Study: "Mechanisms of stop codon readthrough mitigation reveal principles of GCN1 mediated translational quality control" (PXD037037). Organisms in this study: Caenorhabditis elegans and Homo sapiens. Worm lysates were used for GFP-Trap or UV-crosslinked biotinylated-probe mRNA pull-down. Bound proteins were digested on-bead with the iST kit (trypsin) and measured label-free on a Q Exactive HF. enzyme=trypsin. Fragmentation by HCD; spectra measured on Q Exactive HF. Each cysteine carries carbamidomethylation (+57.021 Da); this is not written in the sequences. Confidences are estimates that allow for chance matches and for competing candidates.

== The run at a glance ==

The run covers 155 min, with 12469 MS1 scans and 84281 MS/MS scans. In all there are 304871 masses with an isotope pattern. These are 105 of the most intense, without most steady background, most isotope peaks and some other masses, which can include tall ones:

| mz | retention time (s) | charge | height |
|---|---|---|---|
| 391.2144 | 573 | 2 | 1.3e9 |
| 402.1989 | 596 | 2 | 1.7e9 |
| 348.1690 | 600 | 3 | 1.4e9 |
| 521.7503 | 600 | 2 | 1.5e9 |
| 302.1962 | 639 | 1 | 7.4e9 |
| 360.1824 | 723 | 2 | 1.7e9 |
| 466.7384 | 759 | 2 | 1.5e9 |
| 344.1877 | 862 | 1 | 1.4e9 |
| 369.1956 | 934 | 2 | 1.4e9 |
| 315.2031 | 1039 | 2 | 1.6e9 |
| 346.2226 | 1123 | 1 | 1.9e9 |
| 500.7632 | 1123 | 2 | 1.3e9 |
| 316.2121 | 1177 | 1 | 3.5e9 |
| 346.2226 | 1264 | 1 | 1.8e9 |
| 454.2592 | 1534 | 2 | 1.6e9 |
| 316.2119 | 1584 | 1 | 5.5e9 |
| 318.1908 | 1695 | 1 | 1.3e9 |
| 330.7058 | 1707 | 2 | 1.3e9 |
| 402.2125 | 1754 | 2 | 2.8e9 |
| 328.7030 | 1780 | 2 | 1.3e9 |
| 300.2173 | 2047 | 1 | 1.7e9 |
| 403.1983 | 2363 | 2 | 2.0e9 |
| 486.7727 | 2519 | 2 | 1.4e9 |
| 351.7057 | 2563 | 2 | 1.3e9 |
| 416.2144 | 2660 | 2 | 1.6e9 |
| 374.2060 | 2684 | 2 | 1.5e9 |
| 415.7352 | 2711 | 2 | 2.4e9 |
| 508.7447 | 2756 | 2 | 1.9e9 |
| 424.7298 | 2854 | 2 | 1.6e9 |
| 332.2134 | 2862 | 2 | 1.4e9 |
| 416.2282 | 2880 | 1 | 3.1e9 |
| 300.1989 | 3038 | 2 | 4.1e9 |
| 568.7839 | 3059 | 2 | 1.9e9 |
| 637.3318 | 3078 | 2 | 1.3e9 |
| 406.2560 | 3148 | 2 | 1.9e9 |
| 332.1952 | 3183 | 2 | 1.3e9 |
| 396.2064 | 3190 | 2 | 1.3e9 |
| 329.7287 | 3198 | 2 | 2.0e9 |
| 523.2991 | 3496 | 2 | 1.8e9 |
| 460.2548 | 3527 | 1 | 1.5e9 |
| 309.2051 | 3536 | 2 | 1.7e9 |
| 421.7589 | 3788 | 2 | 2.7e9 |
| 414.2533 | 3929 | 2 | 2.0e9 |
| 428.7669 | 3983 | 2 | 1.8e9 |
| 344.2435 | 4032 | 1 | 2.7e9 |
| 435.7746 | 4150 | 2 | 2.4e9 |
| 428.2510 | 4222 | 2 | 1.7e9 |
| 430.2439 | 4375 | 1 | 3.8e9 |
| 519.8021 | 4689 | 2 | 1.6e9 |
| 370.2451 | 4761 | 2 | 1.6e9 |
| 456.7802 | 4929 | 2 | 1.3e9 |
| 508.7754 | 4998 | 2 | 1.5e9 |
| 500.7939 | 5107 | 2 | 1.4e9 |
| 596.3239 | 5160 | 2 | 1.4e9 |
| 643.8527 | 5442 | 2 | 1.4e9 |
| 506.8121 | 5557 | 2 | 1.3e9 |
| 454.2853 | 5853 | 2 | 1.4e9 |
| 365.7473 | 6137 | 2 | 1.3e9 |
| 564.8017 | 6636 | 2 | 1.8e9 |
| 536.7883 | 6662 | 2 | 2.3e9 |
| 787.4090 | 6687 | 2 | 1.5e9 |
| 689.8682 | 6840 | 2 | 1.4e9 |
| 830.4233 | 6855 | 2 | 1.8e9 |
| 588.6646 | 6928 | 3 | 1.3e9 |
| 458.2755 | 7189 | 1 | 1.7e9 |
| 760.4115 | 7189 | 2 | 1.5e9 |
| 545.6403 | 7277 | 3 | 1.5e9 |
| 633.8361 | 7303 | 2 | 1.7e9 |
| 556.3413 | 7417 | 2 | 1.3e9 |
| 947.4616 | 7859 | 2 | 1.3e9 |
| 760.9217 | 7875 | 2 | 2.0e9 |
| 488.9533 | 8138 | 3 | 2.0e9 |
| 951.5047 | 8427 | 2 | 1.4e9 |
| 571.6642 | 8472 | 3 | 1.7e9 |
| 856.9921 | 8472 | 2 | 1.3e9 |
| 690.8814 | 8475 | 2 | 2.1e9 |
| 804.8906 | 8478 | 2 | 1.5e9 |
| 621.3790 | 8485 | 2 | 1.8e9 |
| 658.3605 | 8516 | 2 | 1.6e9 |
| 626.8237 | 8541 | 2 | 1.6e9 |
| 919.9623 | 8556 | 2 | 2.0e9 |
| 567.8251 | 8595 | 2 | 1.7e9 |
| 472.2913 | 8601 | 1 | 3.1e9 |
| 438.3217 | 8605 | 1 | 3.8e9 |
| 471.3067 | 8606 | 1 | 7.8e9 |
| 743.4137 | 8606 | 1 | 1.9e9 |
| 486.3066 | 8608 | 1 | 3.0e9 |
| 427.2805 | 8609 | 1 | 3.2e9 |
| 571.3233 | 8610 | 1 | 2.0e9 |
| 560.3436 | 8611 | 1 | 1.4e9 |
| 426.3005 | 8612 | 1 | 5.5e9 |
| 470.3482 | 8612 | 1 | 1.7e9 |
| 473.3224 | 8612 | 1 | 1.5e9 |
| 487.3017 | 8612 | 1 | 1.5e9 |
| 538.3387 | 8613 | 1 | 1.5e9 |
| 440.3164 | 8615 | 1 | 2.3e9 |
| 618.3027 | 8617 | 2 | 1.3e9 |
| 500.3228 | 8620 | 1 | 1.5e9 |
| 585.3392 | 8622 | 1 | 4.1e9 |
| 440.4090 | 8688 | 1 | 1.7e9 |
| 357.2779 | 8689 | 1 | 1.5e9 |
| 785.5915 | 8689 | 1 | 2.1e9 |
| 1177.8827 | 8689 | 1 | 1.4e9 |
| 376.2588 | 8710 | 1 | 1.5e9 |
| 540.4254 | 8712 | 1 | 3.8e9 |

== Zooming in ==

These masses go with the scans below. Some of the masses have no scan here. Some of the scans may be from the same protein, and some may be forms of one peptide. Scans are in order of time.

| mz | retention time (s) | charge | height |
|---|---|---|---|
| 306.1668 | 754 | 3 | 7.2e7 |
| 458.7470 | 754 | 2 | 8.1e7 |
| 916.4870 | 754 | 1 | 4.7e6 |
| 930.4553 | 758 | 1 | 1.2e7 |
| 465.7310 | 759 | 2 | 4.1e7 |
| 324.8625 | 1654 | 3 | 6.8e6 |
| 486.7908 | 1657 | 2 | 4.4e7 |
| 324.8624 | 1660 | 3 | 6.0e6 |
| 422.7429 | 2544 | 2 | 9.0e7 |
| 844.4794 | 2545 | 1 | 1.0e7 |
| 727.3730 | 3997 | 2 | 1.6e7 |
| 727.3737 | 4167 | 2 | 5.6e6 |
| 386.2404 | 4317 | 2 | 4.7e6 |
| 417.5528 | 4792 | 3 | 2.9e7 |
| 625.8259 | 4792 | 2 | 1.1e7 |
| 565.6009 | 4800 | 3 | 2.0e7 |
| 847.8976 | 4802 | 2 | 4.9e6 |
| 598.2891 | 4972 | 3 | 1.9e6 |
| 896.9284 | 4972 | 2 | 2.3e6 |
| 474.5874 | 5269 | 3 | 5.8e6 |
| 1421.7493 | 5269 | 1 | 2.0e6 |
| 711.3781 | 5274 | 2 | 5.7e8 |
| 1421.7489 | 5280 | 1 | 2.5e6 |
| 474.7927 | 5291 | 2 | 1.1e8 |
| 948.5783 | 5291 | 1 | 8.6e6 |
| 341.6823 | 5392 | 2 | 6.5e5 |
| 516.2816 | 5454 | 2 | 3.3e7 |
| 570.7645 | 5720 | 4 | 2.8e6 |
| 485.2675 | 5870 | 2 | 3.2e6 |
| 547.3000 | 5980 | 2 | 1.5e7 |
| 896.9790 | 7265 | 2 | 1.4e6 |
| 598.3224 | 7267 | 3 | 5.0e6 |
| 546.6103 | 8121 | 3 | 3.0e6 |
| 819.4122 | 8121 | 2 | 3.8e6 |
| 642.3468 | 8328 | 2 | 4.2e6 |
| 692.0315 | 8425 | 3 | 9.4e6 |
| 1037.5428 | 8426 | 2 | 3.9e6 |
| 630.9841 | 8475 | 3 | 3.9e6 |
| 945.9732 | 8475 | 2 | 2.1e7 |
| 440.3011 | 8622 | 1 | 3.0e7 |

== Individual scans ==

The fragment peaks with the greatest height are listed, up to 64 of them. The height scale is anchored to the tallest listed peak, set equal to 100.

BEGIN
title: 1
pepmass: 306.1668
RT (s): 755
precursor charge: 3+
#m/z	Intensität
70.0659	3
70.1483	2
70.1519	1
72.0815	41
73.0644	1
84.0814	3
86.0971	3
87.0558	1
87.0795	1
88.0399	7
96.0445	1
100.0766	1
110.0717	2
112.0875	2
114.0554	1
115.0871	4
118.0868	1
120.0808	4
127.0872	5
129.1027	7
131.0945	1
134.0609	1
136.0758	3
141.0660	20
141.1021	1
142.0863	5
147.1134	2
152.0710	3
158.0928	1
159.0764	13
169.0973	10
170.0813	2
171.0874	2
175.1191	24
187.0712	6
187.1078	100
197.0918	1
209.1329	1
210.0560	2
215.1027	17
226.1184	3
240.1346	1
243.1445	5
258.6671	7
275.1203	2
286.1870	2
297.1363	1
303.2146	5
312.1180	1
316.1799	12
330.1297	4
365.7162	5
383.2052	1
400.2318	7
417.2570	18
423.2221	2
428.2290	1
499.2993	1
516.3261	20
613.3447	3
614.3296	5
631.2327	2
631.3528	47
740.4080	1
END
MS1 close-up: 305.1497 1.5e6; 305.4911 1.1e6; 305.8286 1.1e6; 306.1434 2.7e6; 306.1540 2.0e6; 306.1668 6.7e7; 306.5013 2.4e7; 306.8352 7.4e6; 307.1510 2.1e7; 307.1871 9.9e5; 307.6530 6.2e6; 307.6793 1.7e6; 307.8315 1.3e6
Proposed sequence: ADVDVNKR
Conf.: 99%
Source protein: Small ribosomal subunit protein uS13 (rps-18, O18240)
Labelled peaks: 175.1191 is y1 | 303.2146 is y2 | 417.2570 is y3 | 209.1329 is y3^2+ | 516.3261 is y4 | 258.6671 is y4^2+ | 631.3528 is y5 | 316.1799 is y5^2+ | 365.7162 is y6^2+ | 187.0712 is b2 | 158.0928 is y1-17 | 286.1870 is y2-17 | 400.2318 is y3-17 | 499.2993 is y4-17 | 613.3447 is y5-18 | 614.3296 is y5-17 | 159.0764 is a2 | 187.1078 is internal DV-28 | 215.1027 is internal DV | 243.1445 is internal NK | 330.1297 is internal DVD | 72.0815 is imm(V) | 84.0814 is imm(K-17) | 87.0558 is imm(N) | 88.0399 is imm(D) | 112.0875 is imm(R-17)

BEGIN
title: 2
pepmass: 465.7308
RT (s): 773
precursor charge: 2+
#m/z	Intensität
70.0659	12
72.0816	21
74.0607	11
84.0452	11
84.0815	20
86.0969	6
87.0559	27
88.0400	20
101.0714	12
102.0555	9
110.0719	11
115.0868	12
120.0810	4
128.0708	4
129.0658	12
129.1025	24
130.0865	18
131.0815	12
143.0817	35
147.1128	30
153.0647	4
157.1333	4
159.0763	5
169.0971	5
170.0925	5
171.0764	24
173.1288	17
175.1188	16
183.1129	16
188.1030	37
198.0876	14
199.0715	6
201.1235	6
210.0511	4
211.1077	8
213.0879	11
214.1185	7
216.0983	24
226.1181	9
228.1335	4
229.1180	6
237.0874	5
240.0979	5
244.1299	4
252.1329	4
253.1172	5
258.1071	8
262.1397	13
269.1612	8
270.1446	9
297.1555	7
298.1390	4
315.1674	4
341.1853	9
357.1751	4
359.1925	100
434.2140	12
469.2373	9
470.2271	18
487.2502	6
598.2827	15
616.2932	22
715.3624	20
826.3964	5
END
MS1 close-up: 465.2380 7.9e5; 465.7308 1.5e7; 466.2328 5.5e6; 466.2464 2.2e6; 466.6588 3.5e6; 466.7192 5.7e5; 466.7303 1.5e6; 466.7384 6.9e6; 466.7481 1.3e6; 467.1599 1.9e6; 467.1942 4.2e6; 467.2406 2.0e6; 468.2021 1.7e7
Proposed sequence: NTVEQPDK
Conf.: 99%
Source protein: Ribosome biogenesis protein NSA2 homolog (CELE_W09C5.1, G5EFH0)
Labelled peaks: 147.1128 is y1 | 262.1397 is y2 | 359.1925 is y3 | 487.2502 is y4 | 244.1299 is y4^2+ | 616.2932 is y5 | 715.3624 is y6 | 216.0983 is b2 | 315.1674 is b3 | 129.1025 is y1-18 | 130.0865 is y1-17 | 341.1853 is y3-18 | 469.2373 is y4-18 | 470.2271 is y4-17 | 598.2827 is y5-18 | 198.0876 is b2-18 | 199.0715 is b2-17 | 297.1555 is b3-18 | 298.1390 is b3-17 | 87.0559 is a1 | 188.1030 is a2 | 173.1288 is internal TV-28 | 183.1129 is internal TV-18 | 201.1235 is internal TV | 211.1077 is internal VE-18 | 213.0879 is internal PD | 226.1181 is internal QP | 229.1180 is internal VE | 240.0979 is internal EQ-18 | 258.1071 is internal EQ | 357.1751 is internal VEQ | 70.0659 is imm(P) | 72.0816 is imm(V) | 74.0607 is imm(T) | 84.0452 is imm(E-18) | 84.0815 is imm(K-17) | 88.0400 is imm(D) | 101.0714 is imm(Q) | 102.0555 is imm(E)

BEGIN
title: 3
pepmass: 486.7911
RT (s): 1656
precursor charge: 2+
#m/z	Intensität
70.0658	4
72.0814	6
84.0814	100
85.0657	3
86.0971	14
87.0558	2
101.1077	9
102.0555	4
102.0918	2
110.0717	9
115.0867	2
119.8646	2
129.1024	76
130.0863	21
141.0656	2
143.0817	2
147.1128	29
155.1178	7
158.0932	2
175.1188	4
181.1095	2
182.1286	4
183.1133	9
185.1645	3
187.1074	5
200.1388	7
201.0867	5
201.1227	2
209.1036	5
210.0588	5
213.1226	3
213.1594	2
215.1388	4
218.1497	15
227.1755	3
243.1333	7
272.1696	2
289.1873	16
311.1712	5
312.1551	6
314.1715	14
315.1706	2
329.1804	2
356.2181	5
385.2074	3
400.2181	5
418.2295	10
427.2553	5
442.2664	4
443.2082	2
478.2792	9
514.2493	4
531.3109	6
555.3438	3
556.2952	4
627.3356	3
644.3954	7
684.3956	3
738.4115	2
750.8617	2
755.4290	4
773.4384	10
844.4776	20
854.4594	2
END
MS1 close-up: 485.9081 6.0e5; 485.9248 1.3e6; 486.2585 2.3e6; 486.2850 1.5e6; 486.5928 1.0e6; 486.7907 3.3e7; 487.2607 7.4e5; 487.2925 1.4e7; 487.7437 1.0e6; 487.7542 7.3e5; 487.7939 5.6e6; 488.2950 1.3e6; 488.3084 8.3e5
Proposed sequence: KAELIEAAK
Conf.: 99%
Source protein: DAF-16/FOXO Controlled, germline Tumor affecting (dct-16, Q9XX57)
Labelled peaks: 147.1128 is y1 | 218.1497 is y2 | 289.1873 is y3 | 418.2295 is y4 | 531.3109 is y5 | 644.3954 is y6 | 773.4384 is y7 | 844.4776 is y8 | 200.1388 is b2 | 329.1804 is b3 | 442.2664 is b4 | 555.3438 is b5 | 684.3956 is b6 | 755.4290 is b7 | 129.1024 is y1-18 | 130.0863 is y1-17 | 201.1227 is y2-17 | 400.2181 is y4-18 | 182.1286 is b2-18 | 183.1133 is b2-17 | 311.1712 is b3-18 | 312.1551 is b3-17 | 213.1226 is b4-17^2+ | 738.4115 is b7-17 | 101.1077 is a1 | 478.2792 is precursor-17^2+ | 115.0867 is internal AA-28 | 143.0817 is internal AA | 201.0867 is internal AE | 215.1388 is internal EL-28 | 227.1755 is internal LI | 243.1333 is internal EL | 314.1715 is internal AEL | 356.2181 is internal ELI | 385.2074 is internal IEAA | 427.2553 is internal AELI | 84.0814 is imm(K-17) | 86.0971 is imm(L/I) | 102.0555 is imm(E)

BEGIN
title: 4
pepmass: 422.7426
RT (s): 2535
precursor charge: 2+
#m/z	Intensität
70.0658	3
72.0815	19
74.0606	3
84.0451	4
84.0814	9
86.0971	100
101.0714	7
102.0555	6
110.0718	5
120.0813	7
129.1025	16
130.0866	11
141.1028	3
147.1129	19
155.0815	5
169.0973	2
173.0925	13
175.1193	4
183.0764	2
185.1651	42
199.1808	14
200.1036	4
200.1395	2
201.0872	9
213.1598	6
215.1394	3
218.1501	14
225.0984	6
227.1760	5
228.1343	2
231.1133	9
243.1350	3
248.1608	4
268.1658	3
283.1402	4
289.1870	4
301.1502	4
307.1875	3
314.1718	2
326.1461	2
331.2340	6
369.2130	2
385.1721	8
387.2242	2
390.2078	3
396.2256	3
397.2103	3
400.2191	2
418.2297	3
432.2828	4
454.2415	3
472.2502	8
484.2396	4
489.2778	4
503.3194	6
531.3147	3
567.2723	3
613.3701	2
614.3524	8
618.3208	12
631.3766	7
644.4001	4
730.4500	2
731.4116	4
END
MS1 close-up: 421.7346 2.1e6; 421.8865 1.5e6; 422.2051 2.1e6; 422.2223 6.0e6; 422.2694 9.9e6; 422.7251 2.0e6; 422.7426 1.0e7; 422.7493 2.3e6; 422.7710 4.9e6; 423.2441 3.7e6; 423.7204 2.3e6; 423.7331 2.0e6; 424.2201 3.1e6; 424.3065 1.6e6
Relative to scan 3, this peptide measures about 128.10 Da lighter. The peaks in common include that scan's y1, y2, y3, y4, y5 and y6. Shifted by that mass: that scan's b3 to 201.0872 (b2 here), b4 to 314.1718 (b3 here).
Proposed sequence: AELIEAAK
Conf.: 99%
Source protein: DAF-16/FOXO Controlled, germline Tumor affecting (dct-16, Q9XX57)
Labelled peaks: 147.1129 is y1 | 218.1501 is y2 | 289.1870 is y3 | 418.2297 is y4 | 531.3147 is y5 | 644.4001 is y6 | 387.2242 is y7^2+ | 201.0872 is b2 | 314.1718 is b3 | 129.1025 is y1-18 | 130.0866 is y1-17 | 200.1395 is y2-18 | 400.2191 is y4-18 | 183.0764 is b2-18 | 173.0925 is a2 | 84.0451 is imm(E-18) | 84.0814 is imm(K-17) | 86.0971 is imm(L/I) | 102.0555 is imm(E)

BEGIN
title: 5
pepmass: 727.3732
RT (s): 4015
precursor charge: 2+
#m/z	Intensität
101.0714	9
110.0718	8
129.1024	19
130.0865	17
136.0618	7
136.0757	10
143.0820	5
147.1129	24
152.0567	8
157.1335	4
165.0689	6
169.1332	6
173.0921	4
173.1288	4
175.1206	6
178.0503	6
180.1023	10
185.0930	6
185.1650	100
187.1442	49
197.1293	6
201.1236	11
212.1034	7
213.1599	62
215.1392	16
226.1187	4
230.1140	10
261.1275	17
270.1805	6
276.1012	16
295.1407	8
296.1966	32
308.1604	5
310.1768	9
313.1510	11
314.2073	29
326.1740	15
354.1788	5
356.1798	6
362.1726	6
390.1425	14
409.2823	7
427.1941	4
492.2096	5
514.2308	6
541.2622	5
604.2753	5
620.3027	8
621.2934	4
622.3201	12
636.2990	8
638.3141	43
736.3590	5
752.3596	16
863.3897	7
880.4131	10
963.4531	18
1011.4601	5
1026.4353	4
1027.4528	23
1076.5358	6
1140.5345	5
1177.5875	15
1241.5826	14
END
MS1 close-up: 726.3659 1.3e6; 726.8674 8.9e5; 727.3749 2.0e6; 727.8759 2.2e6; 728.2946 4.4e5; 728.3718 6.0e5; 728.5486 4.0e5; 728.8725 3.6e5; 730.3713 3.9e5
Proposed sequence: IVTIM[+15.9949]QNP[+15.9949]SQYK
Conf.: 25%
Source protein: Small ribosomal subunit protein uS13 (rps-18, O18240), if the peptide is right
Labelled peaks: 147.1129 is y1 | 310.1768 is y2 | 638.3141 is y5 | 752.3596 is y6 | 880.4131 is y7 | 1027.4528 is y8 | 514.2308 is y8^2+ | 1140.5345 is y9 | 1241.5826 is y10 | 621.2934 is y10^2+ | 213.1599 is b2 | 314.2073 is b3 | 129.1024 is y1-18 | 130.0865 is y1-17 | 620.3027 is y5-18 | 863.3897 is y7-17 | 963.4531 is y8-64 | 1076.5358 is y9-64 | 1177.5875 is y10-64 | 296.1966 is b3-18 | 409.2823 is b4-18 | 185.1650 is a2 | 173.1288 is internal VT-28 | 187.1442 is internal TI-28 | 197.1293 is internal TI-18 | 201.1236 is internal VT | 215.1392 is internal TI | 261.1275 is internal IM[+15.9949] | 276.1012 is internal M[+15.9949]Q | 362.1726 is internal TIM[+15.9949] | 390.1425 is internal M[+15.9949]QN | 492.2096 is internal P[+15.9949]SQY | 101.0714 is imm(Q) | 136.0757 is imm(Y)

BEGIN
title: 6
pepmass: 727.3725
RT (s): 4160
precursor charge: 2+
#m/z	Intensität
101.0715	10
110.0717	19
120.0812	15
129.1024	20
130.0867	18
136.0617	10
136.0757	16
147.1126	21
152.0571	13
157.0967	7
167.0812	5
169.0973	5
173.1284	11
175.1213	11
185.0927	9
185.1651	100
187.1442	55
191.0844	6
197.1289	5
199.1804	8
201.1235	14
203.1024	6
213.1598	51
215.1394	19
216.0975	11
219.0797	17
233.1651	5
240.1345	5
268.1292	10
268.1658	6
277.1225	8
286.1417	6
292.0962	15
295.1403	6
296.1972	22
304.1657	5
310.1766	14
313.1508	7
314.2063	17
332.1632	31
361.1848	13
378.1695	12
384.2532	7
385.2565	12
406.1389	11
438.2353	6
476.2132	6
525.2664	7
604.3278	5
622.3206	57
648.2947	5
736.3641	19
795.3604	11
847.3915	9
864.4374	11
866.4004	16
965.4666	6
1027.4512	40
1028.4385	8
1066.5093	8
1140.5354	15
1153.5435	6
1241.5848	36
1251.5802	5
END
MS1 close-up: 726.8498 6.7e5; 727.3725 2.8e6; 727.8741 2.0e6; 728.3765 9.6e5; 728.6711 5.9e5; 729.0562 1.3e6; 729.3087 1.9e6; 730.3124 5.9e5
Proposed sequence: IVTIM[+31.9898]QNPSQYK
Conf.: 90%
Source protein: Small ribosomal subunit protein uS13 (rps-18, O18240)
Labelled peaks: 147.1126 is y1 | 310.1766 is y2 | 438.2353 is y3 | 525.2664 is y4 | 622.3206 is y5 | 736.3641 is y6 | 1027.4512 is y8 | 1140.5354 is y9 | 1241.5848 is y10 | 213.1598 is b2 | 314.2063 is b3 | 129.1024 is y1-18 | 130.0867 is y1-17 | 847.3915 is y7-17 | 296.1972 is b3-18 | 185.1651 is a2 | 157.0967 is internal PS-28 | 167.0812 is internal PS-18 | 173.1284 is internal VT-28 | 185.0927 is internal PS | 187.1442 is internal TI-28 | 197.1289 is internal TI-18 | 201.1235 is internal VT | 215.1394 is internal TI | 216.0975 is internal SQ | 277.1225 is internal IM[+31.9898] | 292.0962 is internal M[+31.9898]Q | 295.1403 is internal PSQ-18 | 313.1508 is internal PSQ | 378.1695 is internal TIM[+31.9898] | 406.1389 is internal M[+31.9898]QN | 476.2132 is internal PSQY | 101.0715 is imm(Q) | 136.0757 is imm(Y)

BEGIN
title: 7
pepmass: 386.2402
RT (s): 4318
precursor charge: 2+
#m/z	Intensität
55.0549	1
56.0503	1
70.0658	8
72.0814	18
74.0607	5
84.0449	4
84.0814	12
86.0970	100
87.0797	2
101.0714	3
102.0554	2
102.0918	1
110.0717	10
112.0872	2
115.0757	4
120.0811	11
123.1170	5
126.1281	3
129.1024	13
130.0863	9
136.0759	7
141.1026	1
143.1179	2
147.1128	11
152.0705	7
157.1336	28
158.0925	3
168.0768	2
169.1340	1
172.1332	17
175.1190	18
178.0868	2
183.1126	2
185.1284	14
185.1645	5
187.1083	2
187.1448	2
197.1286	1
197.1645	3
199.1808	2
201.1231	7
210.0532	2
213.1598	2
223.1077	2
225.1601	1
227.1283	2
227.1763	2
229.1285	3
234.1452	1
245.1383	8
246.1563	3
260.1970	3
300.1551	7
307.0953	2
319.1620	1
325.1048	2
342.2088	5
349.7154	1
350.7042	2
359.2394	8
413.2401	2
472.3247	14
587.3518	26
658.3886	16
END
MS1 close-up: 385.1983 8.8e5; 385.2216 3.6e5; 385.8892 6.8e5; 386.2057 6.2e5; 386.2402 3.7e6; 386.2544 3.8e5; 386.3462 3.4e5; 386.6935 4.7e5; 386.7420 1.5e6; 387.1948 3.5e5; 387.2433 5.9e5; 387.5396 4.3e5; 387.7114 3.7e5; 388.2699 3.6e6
Proposed sequence: LADIIAR
Conf.: 45%
Lower-ranked matches: LADLLAR (prob. 45%)
These differ only by I and L, which have the same mass.
Source protein: Protein NYNRIN (NYNRIN, Q9P2P1, Homo sapiens) (or a close relative)
Labelled peaks, taking the likeliest candidate: 175.1190 is y1 | 246.1563 is y2 | 359.2394 is y3 | 472.3247 is y4 | 587.3518 is y5 | 658.3886 is y6 | 185.1284 is b2 | 300.1551 is b3 | 413.2401 is b4 | 158.0925 is y1-17 | 229.1285 is y2-17 | 157.1336 is a2 | 199.1808 is internal II-28 | 227.1763 is internal II | 86.0970 is imm(L/I) | 112.0872 is imm(R-17)

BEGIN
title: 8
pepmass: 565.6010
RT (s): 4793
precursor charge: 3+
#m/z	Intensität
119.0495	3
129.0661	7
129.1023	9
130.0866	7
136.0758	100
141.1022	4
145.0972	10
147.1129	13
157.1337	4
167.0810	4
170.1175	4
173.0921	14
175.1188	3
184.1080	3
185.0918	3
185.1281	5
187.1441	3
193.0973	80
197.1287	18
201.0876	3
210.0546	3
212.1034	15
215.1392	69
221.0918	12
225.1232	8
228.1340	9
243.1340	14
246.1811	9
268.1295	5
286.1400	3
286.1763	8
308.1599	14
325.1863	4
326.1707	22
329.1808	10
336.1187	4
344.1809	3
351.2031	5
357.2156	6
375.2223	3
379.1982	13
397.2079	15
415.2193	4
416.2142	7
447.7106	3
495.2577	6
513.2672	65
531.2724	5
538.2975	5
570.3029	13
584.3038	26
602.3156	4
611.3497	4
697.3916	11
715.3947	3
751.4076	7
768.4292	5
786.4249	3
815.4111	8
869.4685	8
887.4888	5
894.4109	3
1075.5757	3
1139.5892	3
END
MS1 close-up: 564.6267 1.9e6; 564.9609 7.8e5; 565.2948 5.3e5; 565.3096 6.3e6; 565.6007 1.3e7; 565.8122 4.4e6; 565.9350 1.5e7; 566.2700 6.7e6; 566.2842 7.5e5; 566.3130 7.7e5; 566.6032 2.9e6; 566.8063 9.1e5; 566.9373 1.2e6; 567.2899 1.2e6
Proposed sequence: GYGDYPNIGM[+15.9949]HVEVK
Conf.: 98%
Source protein: GOLD domain-containing protein (tmed-4, Q9U1Z4)
Labelled peaks: 147.1129 is y1 | 246.1811 is y2 | 375.2223 is y3 | 611.3497 is y5 | 815.4111 is y7 | 1139.5892 is y10 | 570.3029 is y10^2+ | 221.0918 is b2 | 129.1023 is y1-18 | 130.0866 is y1-17 | 357.2156 is y3-18 | 751.4076 is y7-64 | 538.2975 is y10-64^2+ | 193.0973 is a2 | 184.1080 is internal PN-28 | 212.1034 is internal PN | 228.1340 is internal NI | 325.1863 is internal PNI | 336.1187 is internal YGD | 136.0758 is imm(Y)

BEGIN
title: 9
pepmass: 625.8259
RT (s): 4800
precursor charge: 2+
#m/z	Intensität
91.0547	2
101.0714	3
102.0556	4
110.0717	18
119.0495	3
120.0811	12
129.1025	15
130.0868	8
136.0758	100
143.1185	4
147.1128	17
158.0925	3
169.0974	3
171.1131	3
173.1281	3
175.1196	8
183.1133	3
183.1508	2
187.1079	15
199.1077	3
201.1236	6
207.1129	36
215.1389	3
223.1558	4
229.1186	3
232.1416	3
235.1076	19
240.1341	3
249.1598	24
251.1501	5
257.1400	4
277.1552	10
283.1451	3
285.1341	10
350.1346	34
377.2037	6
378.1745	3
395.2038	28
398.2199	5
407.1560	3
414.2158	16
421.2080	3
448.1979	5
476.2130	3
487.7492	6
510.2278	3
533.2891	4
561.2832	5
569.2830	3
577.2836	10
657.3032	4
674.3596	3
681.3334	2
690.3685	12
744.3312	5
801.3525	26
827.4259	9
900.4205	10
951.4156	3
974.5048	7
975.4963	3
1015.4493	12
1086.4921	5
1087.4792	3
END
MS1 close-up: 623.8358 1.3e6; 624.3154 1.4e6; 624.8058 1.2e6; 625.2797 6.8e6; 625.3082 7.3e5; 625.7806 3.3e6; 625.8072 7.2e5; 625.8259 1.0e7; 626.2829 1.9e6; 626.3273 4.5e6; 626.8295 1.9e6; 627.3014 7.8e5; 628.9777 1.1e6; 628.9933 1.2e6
Proposed sequence: LYFHIAETEK
Conf.: 99%
Source protein: GOLD domain-containing protein (tmed-4, Q9U1Z4)
Labelled peaks: 147.1128 is y1 | 377.2037 is y3 | 577.2836 is y5 | 690.3685 is y6 | 827.4259 is y7 | 414.2158 is y7^2+ | 487.7492 is y8^2+ | 569.2830 is y9^2+ | 277.1552 is b2 | 561.2832 is b4 | 975.4963 is b8 | 129.1025 is y1-18 | 130.0868 is y1-17 | 249.1598 is a2 | 533.2891 is a4 | 223.1558 is internal HI-28 | 251.1501 is internal HI | 257.1400 is internal FH-28 | 285.1341 is internal FH | 398.2199 is internal FHI | 448.1979 is internal YFH | 102.0556 is imm(E) | 110.0717 is imm(H) | 120.0811 is imm(F) | 136.0758 is imm(Y)

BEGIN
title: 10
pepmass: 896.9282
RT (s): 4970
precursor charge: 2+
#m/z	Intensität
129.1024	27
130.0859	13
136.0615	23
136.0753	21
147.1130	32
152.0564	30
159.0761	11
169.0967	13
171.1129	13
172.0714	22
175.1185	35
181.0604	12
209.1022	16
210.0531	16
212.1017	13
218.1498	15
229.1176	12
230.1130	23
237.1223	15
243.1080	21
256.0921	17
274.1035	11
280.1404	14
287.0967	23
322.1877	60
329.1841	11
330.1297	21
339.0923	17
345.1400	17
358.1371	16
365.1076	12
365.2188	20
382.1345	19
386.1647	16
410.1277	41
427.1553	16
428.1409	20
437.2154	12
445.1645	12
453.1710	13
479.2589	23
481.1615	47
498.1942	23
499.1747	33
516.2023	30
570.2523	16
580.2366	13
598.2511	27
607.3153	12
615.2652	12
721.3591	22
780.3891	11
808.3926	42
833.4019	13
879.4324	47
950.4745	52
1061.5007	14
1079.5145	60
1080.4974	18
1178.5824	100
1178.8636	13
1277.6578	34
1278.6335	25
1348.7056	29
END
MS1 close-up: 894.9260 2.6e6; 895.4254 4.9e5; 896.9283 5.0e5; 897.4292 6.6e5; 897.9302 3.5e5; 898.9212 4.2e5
Proposed sequence: GNDSAAVVEAASNQNFAK
Conf.: 98%
Source protein: UPF3 domain-containing protein (smg-4, Q8WQF3)
Labelled peaks: 147.1130 is y1 | 218.1498 is y2 | 365.2188 is y3 | 479.2589 is y4 | 607.3153 is y5 | 721.3591 is y6 | 808.3926 is y7 | 879.4324 is y8 | 950.4745 is y9 | 1079.5145 is y10 | 1178.5824 is y11 | 1277.6578 is y12 | 1348.7056 is y13 | 172.0714 is b2 | 287.0967 is b3 | 445.1645 is b5 | 516.2023 is b6 | 615.2652 is b7 | 129.1024 is y1-18 | 130.0859 is y1-17 | 1061.5007 is y10-18 | 427.1553 is b5-18 | 428.1409 is b5-17 | 498.1942 is b6-18 | 499.1747 is b6-17 | 598.2511 is b7-17 | 159.0761 is internal SA | 171.1129 is internal AV | 212.1017 is internal SAA-18 | 229.1176 is internal VE | 230.1130 is internal SAA | 243.1080 is internal NQ | 256.0921 is internal DSA-18 | 274.1035 is internal DSA | 329.1841 is internal SAAV | 345.1400 is internal DSAA

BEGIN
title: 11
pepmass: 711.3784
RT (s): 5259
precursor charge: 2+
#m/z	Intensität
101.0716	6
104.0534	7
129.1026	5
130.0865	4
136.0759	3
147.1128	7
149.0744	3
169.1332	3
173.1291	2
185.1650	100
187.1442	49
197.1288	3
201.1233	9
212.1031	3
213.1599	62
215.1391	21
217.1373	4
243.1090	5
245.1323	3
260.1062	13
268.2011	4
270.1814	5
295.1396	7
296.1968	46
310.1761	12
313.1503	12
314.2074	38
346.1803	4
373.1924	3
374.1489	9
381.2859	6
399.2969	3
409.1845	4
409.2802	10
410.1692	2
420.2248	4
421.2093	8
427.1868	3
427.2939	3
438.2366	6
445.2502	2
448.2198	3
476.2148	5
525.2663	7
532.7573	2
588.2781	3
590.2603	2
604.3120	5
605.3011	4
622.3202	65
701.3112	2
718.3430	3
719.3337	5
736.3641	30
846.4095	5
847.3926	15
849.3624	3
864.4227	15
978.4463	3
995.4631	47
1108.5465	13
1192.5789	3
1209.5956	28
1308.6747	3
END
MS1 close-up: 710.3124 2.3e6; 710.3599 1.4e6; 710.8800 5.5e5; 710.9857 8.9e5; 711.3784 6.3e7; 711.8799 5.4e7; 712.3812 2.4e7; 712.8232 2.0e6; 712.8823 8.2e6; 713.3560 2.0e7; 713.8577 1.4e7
Against scan 6, the neutral mass is about 31.99 Da lighter. Recurring here: scan 6's b2, b3, y1, y2, y3, y4, y5 and y6. Moved by the same mass: scan 6's y8 to 995.4631, y9 to 1108.5465, y10 to 1209.5956.
Proposed sequence: IVTIMQNPSQYK
Conf.: 99%
Source protein: Small ribosomal subunit protein uS13 (rps-18, O18240)
Labelled peaks: 147.1128 is y1 | 310.1761 is y2 | 438.2366 is y3 | 525.2663 is y4 | 622.3202 is y5 | 736.3641 is y6 | 864.4227 is y7 | 995.4631 is y8 | 1108.5465 is y9 | 1209.5956 is y10 | 605.3011 is y10^2+ | 1308.6747 is y11 | 213.1599 is b2 | 314.2074 is b3 | 427.2939 is b4 | 129.1026 is y1-18 | 130.0865 is y1-17 | 420.2248 is y3-18 | 421.2093 is y3-17 | 604.3120 is y5-18 | 719.3337 is y6-17 | 846.4095 is y7-18 | 847.3926 is y7-17 | 1192.5789 is y10-17 | 296.1968 is b3-18 | 409.2802 is b4-18 | 185.1650 is a2 | 399.2969 is a4 | 173.1291 is internal VT-28 | 187.1442 is internal TI-28 | 197.1288 is internal TI-18 | 201.1233 is internal VT | 212.1031 is internal NP | 215.1391 is internal TI | 217.1373 is internal IM-28 | 243.1090 is internal QN | 245.1323 is internal IM | 260.1062 is internal MQ | 295.1396 is internal PSQ-18 | 313.1503 is internal PSQ | 346.1803 is internal TIM | 373.1924 is internal IMQ | 374.1489 is internal MQN | 445.2502 is internal VTIM | 476.2148 is internal PSQY | 101.0716 is imm(Q) | 104.0534 is imm(M) | 136.0759 is imm(Y)

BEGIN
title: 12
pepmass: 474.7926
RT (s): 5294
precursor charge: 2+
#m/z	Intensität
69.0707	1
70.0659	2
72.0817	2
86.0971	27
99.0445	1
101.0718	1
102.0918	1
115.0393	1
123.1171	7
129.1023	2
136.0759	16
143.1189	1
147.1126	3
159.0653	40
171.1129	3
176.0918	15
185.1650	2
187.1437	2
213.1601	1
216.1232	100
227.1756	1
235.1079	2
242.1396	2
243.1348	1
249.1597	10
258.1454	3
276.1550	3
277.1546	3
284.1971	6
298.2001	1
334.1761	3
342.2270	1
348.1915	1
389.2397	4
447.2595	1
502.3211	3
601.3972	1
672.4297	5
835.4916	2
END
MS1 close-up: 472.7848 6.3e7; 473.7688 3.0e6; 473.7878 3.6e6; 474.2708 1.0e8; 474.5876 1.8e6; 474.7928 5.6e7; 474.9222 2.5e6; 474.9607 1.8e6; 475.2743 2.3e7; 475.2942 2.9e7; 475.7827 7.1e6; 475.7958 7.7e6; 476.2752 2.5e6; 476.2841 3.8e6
Proposed sequence: IYAVIIEK
Conf.: 99%
Source protein: DAF-16/FOXO Controlled, germline Tumor affecting (dct-16, Q9XX57)
Labelled peaks: 147.1126 is y1 | 276.1550 is y2 | 389.2397 is y3 | 502.3211 is y4 | 601.3972 is y5 | 672.4297 is y6 | 835.4916 is y7 | 277.1546 is b2 | 348.1915 is b3 | 447.2595 is b4 | 129.1023 is y1-18 | 258.1454 is y2-18 | 249.1597 is a2 | 284.1971 is internal AVI | 334.1761 is internal YAV | 72.0817 is imm(V) | 86.0971 is imm(L/I) | 136.0759 is imm(Y)

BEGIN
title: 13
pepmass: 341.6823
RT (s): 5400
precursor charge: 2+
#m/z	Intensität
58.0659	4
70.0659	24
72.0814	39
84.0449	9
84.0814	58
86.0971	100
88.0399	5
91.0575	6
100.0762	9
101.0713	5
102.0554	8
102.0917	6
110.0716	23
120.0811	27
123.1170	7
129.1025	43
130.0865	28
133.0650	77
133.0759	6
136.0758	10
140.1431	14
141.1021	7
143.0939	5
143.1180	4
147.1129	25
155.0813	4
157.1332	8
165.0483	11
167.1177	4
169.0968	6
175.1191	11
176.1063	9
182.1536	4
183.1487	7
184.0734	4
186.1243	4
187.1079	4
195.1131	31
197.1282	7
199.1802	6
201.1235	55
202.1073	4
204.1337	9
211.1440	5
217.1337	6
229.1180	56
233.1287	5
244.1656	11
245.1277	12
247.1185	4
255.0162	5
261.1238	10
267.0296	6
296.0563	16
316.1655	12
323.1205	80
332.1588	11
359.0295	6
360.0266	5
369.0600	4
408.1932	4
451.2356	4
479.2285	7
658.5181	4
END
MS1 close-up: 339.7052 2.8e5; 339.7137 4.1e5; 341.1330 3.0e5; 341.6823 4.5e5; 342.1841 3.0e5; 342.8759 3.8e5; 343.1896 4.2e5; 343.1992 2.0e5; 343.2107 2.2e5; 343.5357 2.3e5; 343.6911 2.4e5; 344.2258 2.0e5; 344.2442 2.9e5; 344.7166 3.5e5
Proposed sequence: none found

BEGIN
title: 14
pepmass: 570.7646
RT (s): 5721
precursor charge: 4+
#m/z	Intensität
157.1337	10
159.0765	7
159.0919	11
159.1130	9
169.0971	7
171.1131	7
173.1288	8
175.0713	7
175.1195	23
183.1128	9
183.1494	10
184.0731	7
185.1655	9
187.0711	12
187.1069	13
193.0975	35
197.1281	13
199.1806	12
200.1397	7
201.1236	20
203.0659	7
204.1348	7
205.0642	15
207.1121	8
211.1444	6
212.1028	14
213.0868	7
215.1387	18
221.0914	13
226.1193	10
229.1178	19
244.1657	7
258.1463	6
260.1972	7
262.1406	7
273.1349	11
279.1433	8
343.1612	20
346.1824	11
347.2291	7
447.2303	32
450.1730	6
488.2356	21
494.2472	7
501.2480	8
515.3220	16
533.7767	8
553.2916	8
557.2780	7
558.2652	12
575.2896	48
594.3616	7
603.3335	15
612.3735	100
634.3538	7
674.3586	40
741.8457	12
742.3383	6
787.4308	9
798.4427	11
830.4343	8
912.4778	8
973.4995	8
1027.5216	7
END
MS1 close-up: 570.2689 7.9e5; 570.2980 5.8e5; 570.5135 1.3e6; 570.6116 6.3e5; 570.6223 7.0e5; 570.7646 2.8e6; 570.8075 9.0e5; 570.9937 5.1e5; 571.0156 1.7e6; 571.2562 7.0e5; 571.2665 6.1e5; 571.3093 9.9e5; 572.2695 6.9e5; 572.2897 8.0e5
Proposed sequence: GYGDYPNIGM[+15.9949]HVEVKDPEDK isolated at M+1
Conf.: 25%
Source protein: GOLD domain-containing protein (tmed-4, Q9U1Z4), if the peptide is right
Labelled peaks: 262.1406 is y2 | 488.2356 is y4 | 830.4343 is y7 | 575.2896 is y15^3+ | 221.0914 is b2 | 193.0975 is a2

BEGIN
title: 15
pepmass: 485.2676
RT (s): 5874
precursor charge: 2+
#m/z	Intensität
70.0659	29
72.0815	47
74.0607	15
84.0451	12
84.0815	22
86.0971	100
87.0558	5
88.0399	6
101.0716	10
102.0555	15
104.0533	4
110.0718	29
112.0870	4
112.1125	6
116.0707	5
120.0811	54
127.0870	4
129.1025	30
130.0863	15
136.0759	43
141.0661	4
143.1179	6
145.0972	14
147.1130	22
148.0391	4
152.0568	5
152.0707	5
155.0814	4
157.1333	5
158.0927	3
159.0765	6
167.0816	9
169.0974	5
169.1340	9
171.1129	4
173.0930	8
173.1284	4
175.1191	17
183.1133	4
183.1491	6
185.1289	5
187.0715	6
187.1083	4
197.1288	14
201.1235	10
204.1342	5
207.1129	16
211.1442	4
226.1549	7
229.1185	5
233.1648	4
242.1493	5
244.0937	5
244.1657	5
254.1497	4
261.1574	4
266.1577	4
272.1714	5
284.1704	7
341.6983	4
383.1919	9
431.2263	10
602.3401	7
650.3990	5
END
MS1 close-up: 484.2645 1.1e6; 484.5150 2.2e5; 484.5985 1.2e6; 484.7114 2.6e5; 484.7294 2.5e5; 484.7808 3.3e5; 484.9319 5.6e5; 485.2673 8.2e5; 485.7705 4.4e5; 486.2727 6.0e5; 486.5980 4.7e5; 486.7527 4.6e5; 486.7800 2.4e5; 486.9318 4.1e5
Proposed sequence: unidentified

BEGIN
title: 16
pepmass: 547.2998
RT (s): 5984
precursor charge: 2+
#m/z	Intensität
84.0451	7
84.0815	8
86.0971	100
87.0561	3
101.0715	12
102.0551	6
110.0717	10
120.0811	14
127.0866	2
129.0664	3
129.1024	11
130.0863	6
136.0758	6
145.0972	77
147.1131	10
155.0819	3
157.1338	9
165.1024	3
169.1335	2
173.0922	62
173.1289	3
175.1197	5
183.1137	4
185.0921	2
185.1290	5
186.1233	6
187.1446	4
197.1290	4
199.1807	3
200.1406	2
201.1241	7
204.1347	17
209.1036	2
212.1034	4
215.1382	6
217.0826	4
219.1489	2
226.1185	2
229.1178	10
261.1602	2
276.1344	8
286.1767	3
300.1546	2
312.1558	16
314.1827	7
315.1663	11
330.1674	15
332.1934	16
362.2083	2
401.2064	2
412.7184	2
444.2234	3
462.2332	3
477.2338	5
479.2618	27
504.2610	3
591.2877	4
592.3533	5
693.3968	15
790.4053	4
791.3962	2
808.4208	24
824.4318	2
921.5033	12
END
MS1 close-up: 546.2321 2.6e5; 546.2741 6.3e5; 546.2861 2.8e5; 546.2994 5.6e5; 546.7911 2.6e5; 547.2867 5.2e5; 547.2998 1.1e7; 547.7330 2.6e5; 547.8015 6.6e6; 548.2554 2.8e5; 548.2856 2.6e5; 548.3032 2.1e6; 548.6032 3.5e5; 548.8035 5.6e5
Proposed sequence: TAIDTIFQGK
Conf.: 99%
Source protein: Gelsolin-like protein 1 (gsnl-1, Q21253)
Labelled peaks: 147.1131 is y1 | 204.1347 is y2 | 332.1934 is y3 | 479.2618 is y4 | 693.3968 is y6 | 808.4208 is y7 | 921.5033 is y8 | 173.0922 is b2 | 286.1767 is b3 | 401.2064 is b4 | 129.1024 is y1-18 | 130.0863 is y1-17 | 186.1233 is y2-18 | 314.1827 is y3-18 | 315.1663 is y3-17 | 462.2332 is y4-17 | 790.4053 is y7-18 | 791.3962 is y7-17 | 155.0819 is b2-18 | 145.0972 is a2 | 157.1338 is internal AI-28 | 185.1290 is internal AI | 187.1446 is internal TI-28 | 197.1290 is internal TI-18 | 201.1241 is internal ID-28 | 215.1382 is internal TI | 217.0826 is internal DT | 229.1178 is internal ID | 261.1602 is internal IF | 276.1344 is internal FQ | 300.1546 is internal AID | 312.1558 is internal IDT-18 | 330.1674 is internal IDT | 362.2083 is internal TIF | 477.2338 is internal DTIF | 84.0451 is imm(Q-17) | 84.0815 is imm(K-17) | 86.0971 is imm(L/I) | 101.0715 is imm(Q) | 120.0811 is imm(F)

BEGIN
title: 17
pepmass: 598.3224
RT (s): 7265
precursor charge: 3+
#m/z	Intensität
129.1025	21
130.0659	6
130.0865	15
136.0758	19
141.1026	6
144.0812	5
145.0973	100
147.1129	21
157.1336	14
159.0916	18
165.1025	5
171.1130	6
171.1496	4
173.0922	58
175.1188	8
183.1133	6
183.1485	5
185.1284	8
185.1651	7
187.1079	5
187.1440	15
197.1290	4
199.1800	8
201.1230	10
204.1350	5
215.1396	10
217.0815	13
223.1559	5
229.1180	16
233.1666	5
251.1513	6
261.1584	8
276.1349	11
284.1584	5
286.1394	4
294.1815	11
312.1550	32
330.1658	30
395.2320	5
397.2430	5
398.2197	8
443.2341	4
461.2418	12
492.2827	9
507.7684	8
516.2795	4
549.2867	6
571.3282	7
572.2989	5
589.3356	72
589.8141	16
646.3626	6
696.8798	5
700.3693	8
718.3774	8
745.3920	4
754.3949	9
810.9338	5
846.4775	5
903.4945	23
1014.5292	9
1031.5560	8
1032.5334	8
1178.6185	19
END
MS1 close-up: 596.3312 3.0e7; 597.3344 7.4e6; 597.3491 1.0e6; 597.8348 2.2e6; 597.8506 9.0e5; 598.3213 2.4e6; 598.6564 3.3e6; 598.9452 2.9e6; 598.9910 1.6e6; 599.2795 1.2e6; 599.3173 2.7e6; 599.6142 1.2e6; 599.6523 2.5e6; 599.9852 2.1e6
Relative to scan 16, the neutral mass is about 699.36 Da heavier. Shared peaks include that scan's b2 and y1. Shifted by that mass: scan 16's y2 to 903.4945 (y8 here), y3 to 1031.5560 (y9 here), y4 to 1178.6185 (y10 here).
Proposed sequence: TAIDTIFQGKEPPTFK
Conf.: 99%
Source protein: Gelsolin-like protein 1 (gsnl-1, Q21253)
Labelled peaks: 147.1129 is y1 | 294.1815 is y2 | 395.2320 is y3 | 492.2827 is y4 | 589.3356 is y5 | 718.3774 is y6 | 846.4775 is y7 | 903.4945 is y8 | 1031.5560 is y9 | 516.2795 is y9^2+ | 1178.6185 is y10 | 589.8141 is y10^2+ | 646.3626 is y11^2+ | 696.8798 is y12^2+ | 754.3949 is y13^2+ | 810.9338 is y14^2+ | 173.0922 is b2 | 129.1025 is y1-18 | 130.0865 is y1-17 | 571.3282 is y5-18 | 700.3693 is y6-18 | 1014.5292 is y9-17 | 507.7684 is y9-17^2+ | 745.3920 is y13-18^2+ | 145.0973 is a2 | 157.1336 is internal AI-28 | 185.1284 is internal AI | 187.1440 is internal TI-28 | 197.1290 is internal TI-18 | 201.1230 is internal ID-28 | 215.1396 is internal TI | 217.0815 is internal DT | 229.1180 is internal ID | 233.1666 is internal IF-28 | 261.1584 is internal IF | 276.1349 is internal FQ | 312.1550 is internal IDT-18 | 330.1658 is internal IDT

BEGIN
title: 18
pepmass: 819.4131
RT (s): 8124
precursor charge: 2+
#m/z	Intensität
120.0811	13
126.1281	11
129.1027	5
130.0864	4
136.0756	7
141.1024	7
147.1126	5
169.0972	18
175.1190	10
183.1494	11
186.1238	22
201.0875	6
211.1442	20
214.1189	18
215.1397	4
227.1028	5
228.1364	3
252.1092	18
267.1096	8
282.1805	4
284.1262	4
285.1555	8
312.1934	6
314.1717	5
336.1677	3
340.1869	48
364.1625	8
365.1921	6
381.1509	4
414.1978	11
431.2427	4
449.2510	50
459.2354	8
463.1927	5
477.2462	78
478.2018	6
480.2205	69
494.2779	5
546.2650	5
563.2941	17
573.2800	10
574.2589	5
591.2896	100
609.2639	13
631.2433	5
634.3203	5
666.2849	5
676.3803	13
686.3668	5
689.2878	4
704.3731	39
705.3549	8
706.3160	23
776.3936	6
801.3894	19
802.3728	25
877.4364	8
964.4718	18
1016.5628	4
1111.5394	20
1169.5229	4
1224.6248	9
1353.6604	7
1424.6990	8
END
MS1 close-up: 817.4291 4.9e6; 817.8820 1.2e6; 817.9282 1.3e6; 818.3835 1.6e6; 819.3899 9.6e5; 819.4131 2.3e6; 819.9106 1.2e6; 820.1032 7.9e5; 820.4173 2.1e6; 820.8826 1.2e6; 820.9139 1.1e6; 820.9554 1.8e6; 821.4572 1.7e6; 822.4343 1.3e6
Proposed sequence: NVAELFSTAASAATER
Conf.: 99%
Source protein: phenylalanine--tRNA ligase (fars-2, G5ECI8)
Labelled peaks: 175.1190 is y1 | 634.3203 is y6 | 705.3549 is y7 | 776.3936 is y8 | 877.4364 is y9 | 964.4718 is y10 | 1111.5394 is y11 | 1224.6248 is y12 | 1353.6604 is y13 | 1424.6990 is y14 | 214.1189 is b2 | 285.1555 is b3 | 414.1978 is b4 | 186.1238 is a2 | 120.0811 is imm(F)

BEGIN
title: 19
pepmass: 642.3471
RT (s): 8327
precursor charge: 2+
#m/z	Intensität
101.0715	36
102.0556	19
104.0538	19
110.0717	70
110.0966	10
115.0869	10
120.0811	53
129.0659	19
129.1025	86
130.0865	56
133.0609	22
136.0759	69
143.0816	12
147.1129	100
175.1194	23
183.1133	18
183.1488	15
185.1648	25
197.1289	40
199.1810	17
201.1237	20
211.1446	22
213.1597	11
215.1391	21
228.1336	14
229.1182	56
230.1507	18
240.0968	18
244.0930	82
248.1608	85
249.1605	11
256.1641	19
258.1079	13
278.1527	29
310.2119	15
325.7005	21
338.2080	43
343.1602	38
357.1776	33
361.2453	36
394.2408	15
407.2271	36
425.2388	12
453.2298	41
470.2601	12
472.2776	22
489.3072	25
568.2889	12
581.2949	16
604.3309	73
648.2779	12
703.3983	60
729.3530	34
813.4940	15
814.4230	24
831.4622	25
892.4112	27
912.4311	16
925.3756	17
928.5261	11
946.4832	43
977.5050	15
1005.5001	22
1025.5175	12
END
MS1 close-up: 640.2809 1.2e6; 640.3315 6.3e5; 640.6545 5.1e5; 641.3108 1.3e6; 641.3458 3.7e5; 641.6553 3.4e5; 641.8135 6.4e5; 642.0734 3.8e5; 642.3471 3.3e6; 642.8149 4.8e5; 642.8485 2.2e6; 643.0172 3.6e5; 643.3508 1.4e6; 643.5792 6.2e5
Proposed sequence: [-17.0265]-QLLDQVDQITK
Conf.: 99%
Source protein: GOLD domain-containing protein (tmed-4, Q9U1Z4)
Labelled peaks: 147.1129 is y1 | 248.1608 is y2 | 361.2453 is y3 | 489.3072 is y4 | 604.3309 is y5 | 703.3983 is y6 | 831.4622 is y7 | 946.4832 is y8 | 338.2080 is b3 | 453.2298 is b4 | 581.2949 is b5 | 129.1025 is y1-18 | 130.0865 is y1-17 | 230.1507 is y2-18 | 472.2776 is y4-17 | 814.4230 is y7-17 | 407.2271 is y7-18^2+ | 197.1289 is a2 | 310.2119 is a3 | 425.2388 is a4 | 343.1602 is internal DQV | 357.1776 is internal LDQ | 470.2601 is internal LLDQ | 101.0715 is imm(Q)

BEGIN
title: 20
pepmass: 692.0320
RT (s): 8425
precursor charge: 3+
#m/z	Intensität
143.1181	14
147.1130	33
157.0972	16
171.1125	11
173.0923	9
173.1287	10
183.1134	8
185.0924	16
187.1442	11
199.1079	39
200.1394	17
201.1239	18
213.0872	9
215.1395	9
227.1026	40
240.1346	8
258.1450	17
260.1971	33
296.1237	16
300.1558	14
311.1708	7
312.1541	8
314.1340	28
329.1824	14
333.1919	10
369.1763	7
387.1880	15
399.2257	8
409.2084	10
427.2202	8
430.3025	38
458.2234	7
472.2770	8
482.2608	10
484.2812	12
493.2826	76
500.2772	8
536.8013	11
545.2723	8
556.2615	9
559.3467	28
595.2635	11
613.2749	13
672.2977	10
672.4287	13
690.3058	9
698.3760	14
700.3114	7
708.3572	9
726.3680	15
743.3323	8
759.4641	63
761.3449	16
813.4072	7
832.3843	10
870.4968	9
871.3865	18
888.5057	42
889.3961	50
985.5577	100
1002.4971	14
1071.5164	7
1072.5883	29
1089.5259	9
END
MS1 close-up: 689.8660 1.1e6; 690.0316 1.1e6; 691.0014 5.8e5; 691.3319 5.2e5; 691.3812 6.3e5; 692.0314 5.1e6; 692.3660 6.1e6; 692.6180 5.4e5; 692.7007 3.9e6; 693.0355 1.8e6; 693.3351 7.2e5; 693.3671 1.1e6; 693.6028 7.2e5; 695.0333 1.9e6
Proposed sequence: AKEEMTAAGLSPESIEGILK
Conf.: 99%
Source protein: DAF-16/FOXO Controlled, germline Tumor affecting (dct-16, Q9XX57)
Labelled peaks: 147.1130 is y1 | 260.1971 is y2 | 187.1442 is y3^2+ | 430.3025 is y4 | 559.3467 is y5 | 672.4287 is y6 | 759.4641 is y7 | 888.5057 is y8 | 985.5577 is y9 | 493.2826 is y9^2+ | 1072.5883 is y10 | 536.8013 is y10^2+ | 200.1394 is b2 | 329.1824 is b3 | 458.2234 is b4 | 761.3449 is b7 | 832.3843 is b8 | 1002.4971 is b10 | 1089.5259 is b11 | 545.2723 is b11^2+ | 870.4968 is y8-18 | 484.2812 is y9-18^2+ | 183.1134 is b2-17 | 311.1708 is b3-18 | 312.1541 is b3-17 | 672.2977 is b6-18 | 743.3323 is b7-18 | 1071.5164 is b11-18 | 143.1181 is internal GL-28 | 157.0972 is internal SP-28 | 171.1125 is internal GL | 173.0923 is internal TA | 173.1287 is internal LS-28 | 185.0924 is internal SP | 199.1079 is internal PE-28 | 201.1239 is internal LS | 227.1026 is internal PE | 240.1346 is internal KE-18 | 258.1450 is internal KE | 296.1237 is internal SPE-18 | 300.1558 is internal IEG | 314.1340 is internal SPE | 369.1763 is internal KEE-18 | 387.1880 is internal KEE | 427.2202 is internal LSPE | 556.2615 is internal PESIE

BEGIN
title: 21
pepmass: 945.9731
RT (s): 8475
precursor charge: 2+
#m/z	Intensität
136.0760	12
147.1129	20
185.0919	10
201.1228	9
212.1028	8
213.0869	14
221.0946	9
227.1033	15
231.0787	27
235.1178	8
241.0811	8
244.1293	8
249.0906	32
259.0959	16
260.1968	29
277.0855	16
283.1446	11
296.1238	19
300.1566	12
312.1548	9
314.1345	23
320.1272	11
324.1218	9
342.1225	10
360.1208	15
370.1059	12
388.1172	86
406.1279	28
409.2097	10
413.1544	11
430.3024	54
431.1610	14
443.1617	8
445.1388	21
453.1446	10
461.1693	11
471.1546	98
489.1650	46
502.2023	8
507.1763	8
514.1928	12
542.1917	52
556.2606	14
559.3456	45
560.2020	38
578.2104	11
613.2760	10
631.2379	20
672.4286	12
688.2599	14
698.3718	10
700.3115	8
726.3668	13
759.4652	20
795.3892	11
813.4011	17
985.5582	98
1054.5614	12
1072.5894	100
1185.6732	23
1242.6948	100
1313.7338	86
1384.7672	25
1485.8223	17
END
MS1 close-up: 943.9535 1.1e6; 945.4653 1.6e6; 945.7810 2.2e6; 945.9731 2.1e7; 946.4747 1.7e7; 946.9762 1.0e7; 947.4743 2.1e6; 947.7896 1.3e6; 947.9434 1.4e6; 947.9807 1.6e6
Compared with scan 20, the neutral mass is about 183.14 Da lighter. The peaks in common include scan 20's y1, y2, y4, y5, y6, y7, y9 and y10. Shifted by that mass: scan 20's b7 to 578.2104 (b5 here).
Proposed sequence: EEM[+15.9949]TAAGLSPESIEGILK
Conf.: 99%
Source protein: DAF-16/FOXO Controlled, germline Tumor affecting (dct-16, Q9XX57)
Labelled peaks: 147.1129 is y1 | 260.1968 is y2 | 430.3024 is y4 | 559.3456 is y5 | 672.4286 is y6 | 759.4652 is y7 | 985.5582 is y9 | 1072.5894 is y10 | 1185.6732 is y11 | 1242.6948 is y12 | 1313.7338 is y13 | 1384.7672 is y14 | 1485.8223 is y15 | 259.0959 is b2 | 406.1279 is b3 | 507.1763 is b4 | 578.2104 is b5 | 241.0811 is b2-18 | 388.1172 is b3-18 | 489.1650 is b4-18 | 560.2020 is b5-18 | 631.2379 is b6-18 | 688.2599 is b7-18 | 185.0919 is internal SP | 201.1228 is internal LS | 221.0946 is internal M[+15.9949]T-28 | 227.1033 is internal PE | 231.0787 is internal M[+15.9949]T-18 | 244.1293 is internal TAA | 249.0906 is internal M[+15.9949]T | 277.0855 is internal EM[+15.9949] | 296.1238 is internal SPE-18 | 300.1566 is internal IEG | 314.1345 is internal SPE | 320.1272 is internal M[+15.9949]TA | 556.2606 is internal PESIE

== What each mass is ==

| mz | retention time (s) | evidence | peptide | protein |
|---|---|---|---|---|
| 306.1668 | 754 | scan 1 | ADVDVNKR | rps-18 |
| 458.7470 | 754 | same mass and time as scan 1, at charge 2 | ADVDVNKR | rps-18 |
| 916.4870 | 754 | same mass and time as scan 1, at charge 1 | ADVDVNKR | rps-18 |
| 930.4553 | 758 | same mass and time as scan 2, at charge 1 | NTVEQPDK | Ribosome biogenesis protein NSA2 homolog (G5EFH0) |
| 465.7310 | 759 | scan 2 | NTVEQPDK | Ribosome biogenesis protein NSA2 homolog (G5EFH0) |
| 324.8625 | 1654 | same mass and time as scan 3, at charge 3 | KAELIEAAK | dct-16 |
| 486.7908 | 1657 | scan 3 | KAELIEAAK | dct-16 |
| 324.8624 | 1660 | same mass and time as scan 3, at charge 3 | KAELIEAAK | dct-16 |
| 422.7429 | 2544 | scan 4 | AELIEAAK | dct-16 |
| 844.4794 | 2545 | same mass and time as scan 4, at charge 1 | AELIEAAK | dct-16 |
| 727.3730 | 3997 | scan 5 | IVTIM[+15.9949]QNP[+15.9949]SQYK (only a guess) | rps-18, if the peptide is right |
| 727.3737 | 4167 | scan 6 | IVTIM[+31.9898]QNPSQYK | rps-18 |
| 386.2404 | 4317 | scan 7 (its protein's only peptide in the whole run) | LADIIAR (I or L uncertain) | NYNRIN (or a close relative) (rests on one peptide) |
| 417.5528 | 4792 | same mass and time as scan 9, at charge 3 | LYFHIAETEK | tmed-4 |
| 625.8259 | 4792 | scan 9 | LYFHIAETEK | tmed-4 |
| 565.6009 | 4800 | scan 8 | GYGDYPNIGM[+15.9949]HVEVK | tmed-4 |
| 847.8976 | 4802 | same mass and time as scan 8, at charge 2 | GYGDYPNIGM[+15.9949]HVEVK | tmed-4 |
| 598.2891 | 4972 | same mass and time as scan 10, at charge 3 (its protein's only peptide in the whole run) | GNDSAAVVEAASNQNFAK | smg-4 (rests on one peptide) |
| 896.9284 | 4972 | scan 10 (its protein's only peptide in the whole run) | GNDSAAVVEAASNQNFAK | smg-4 (rests on one peptide) |
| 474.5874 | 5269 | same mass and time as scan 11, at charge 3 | IVTIMQNPSQYK | rps-18 |
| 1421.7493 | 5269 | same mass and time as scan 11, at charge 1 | IVTIMQNPSQYK | rps-18 |
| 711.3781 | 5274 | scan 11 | IVTIMQNPSQYK | rps-18 |
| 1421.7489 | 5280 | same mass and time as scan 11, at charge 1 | IVTIMQNPSQYK | rps-18 |
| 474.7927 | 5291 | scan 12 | IYAVIIEK | dct-16 |
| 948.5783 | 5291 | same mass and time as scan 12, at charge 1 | IYAVIIEK | dct-16 |
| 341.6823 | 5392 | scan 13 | unlabelled | - |
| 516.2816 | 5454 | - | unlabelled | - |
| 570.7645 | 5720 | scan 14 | GYGDYPNIGM[+15.9949]HVEVKDPEDK isolated at M+1 (only a guess) | tmed-4, if the peptide is right |
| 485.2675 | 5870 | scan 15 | unlabelled | - |
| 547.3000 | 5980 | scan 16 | TAIDTIFQGK | gsnl-1 |
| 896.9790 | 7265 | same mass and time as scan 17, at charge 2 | TAIDTIFQGKEPPTFK | gsnl-1 |
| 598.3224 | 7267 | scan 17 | TAIDTIFQGKEPPTFK | gsnl-1 |
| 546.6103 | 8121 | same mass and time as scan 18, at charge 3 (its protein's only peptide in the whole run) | NVAELFSTAASAATER | fars-2 (rests on one peptide) |
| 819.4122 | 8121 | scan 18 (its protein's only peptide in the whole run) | NVAELFSTAASAATER | fars-2 (rests on one peptide) |
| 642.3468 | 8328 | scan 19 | [-17.0265]-QLLDQVDQITK | tmed-4 |
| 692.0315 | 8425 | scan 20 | AKEEMTAAGLSPESIEGILK | dct-16 |
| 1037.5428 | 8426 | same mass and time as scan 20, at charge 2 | AKEEMTAAGLSPESIEGILK | dct-16 |
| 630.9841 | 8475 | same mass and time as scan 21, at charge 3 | EEM[+15.9949]TAAGLSPESIEGILK | dct-16 |
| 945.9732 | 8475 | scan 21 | EEM[+15.9949]TAAGLSPESIEGILK | dct-16 |
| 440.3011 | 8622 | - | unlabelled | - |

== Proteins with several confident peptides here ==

- Scans 1, 6 and 11: 2 peptides of Small ribosomal subunit protein uS13 (rps-18, O18240). These scans cover residues 48-55 and 67-78 of its 154 residues. Scan 5 may belong here too.
- Scans 3, 4, 12, 20 and 21: 5 peptides of DAF-16/FOXO Controlled, germline Tumor affecting (dct-16, Q9XX57). These scans cover residues 8-27, 71-78 and 80-88 of its 90 residues.
- Scans 8, 9 and 19: 3 peptides of GOLD domain-containing protein (tmed-4, Q9U1Z4). These scans cover residues 17-26, 54-68 and 146-156 of its 211 residues. Scan 14 may belong here too.
- Scans 16 and 17: 2 peptides of Gelsolin-like protein 1 (gsnl-1, Q21253). These scans cover residues 433-448 of its 475 residues.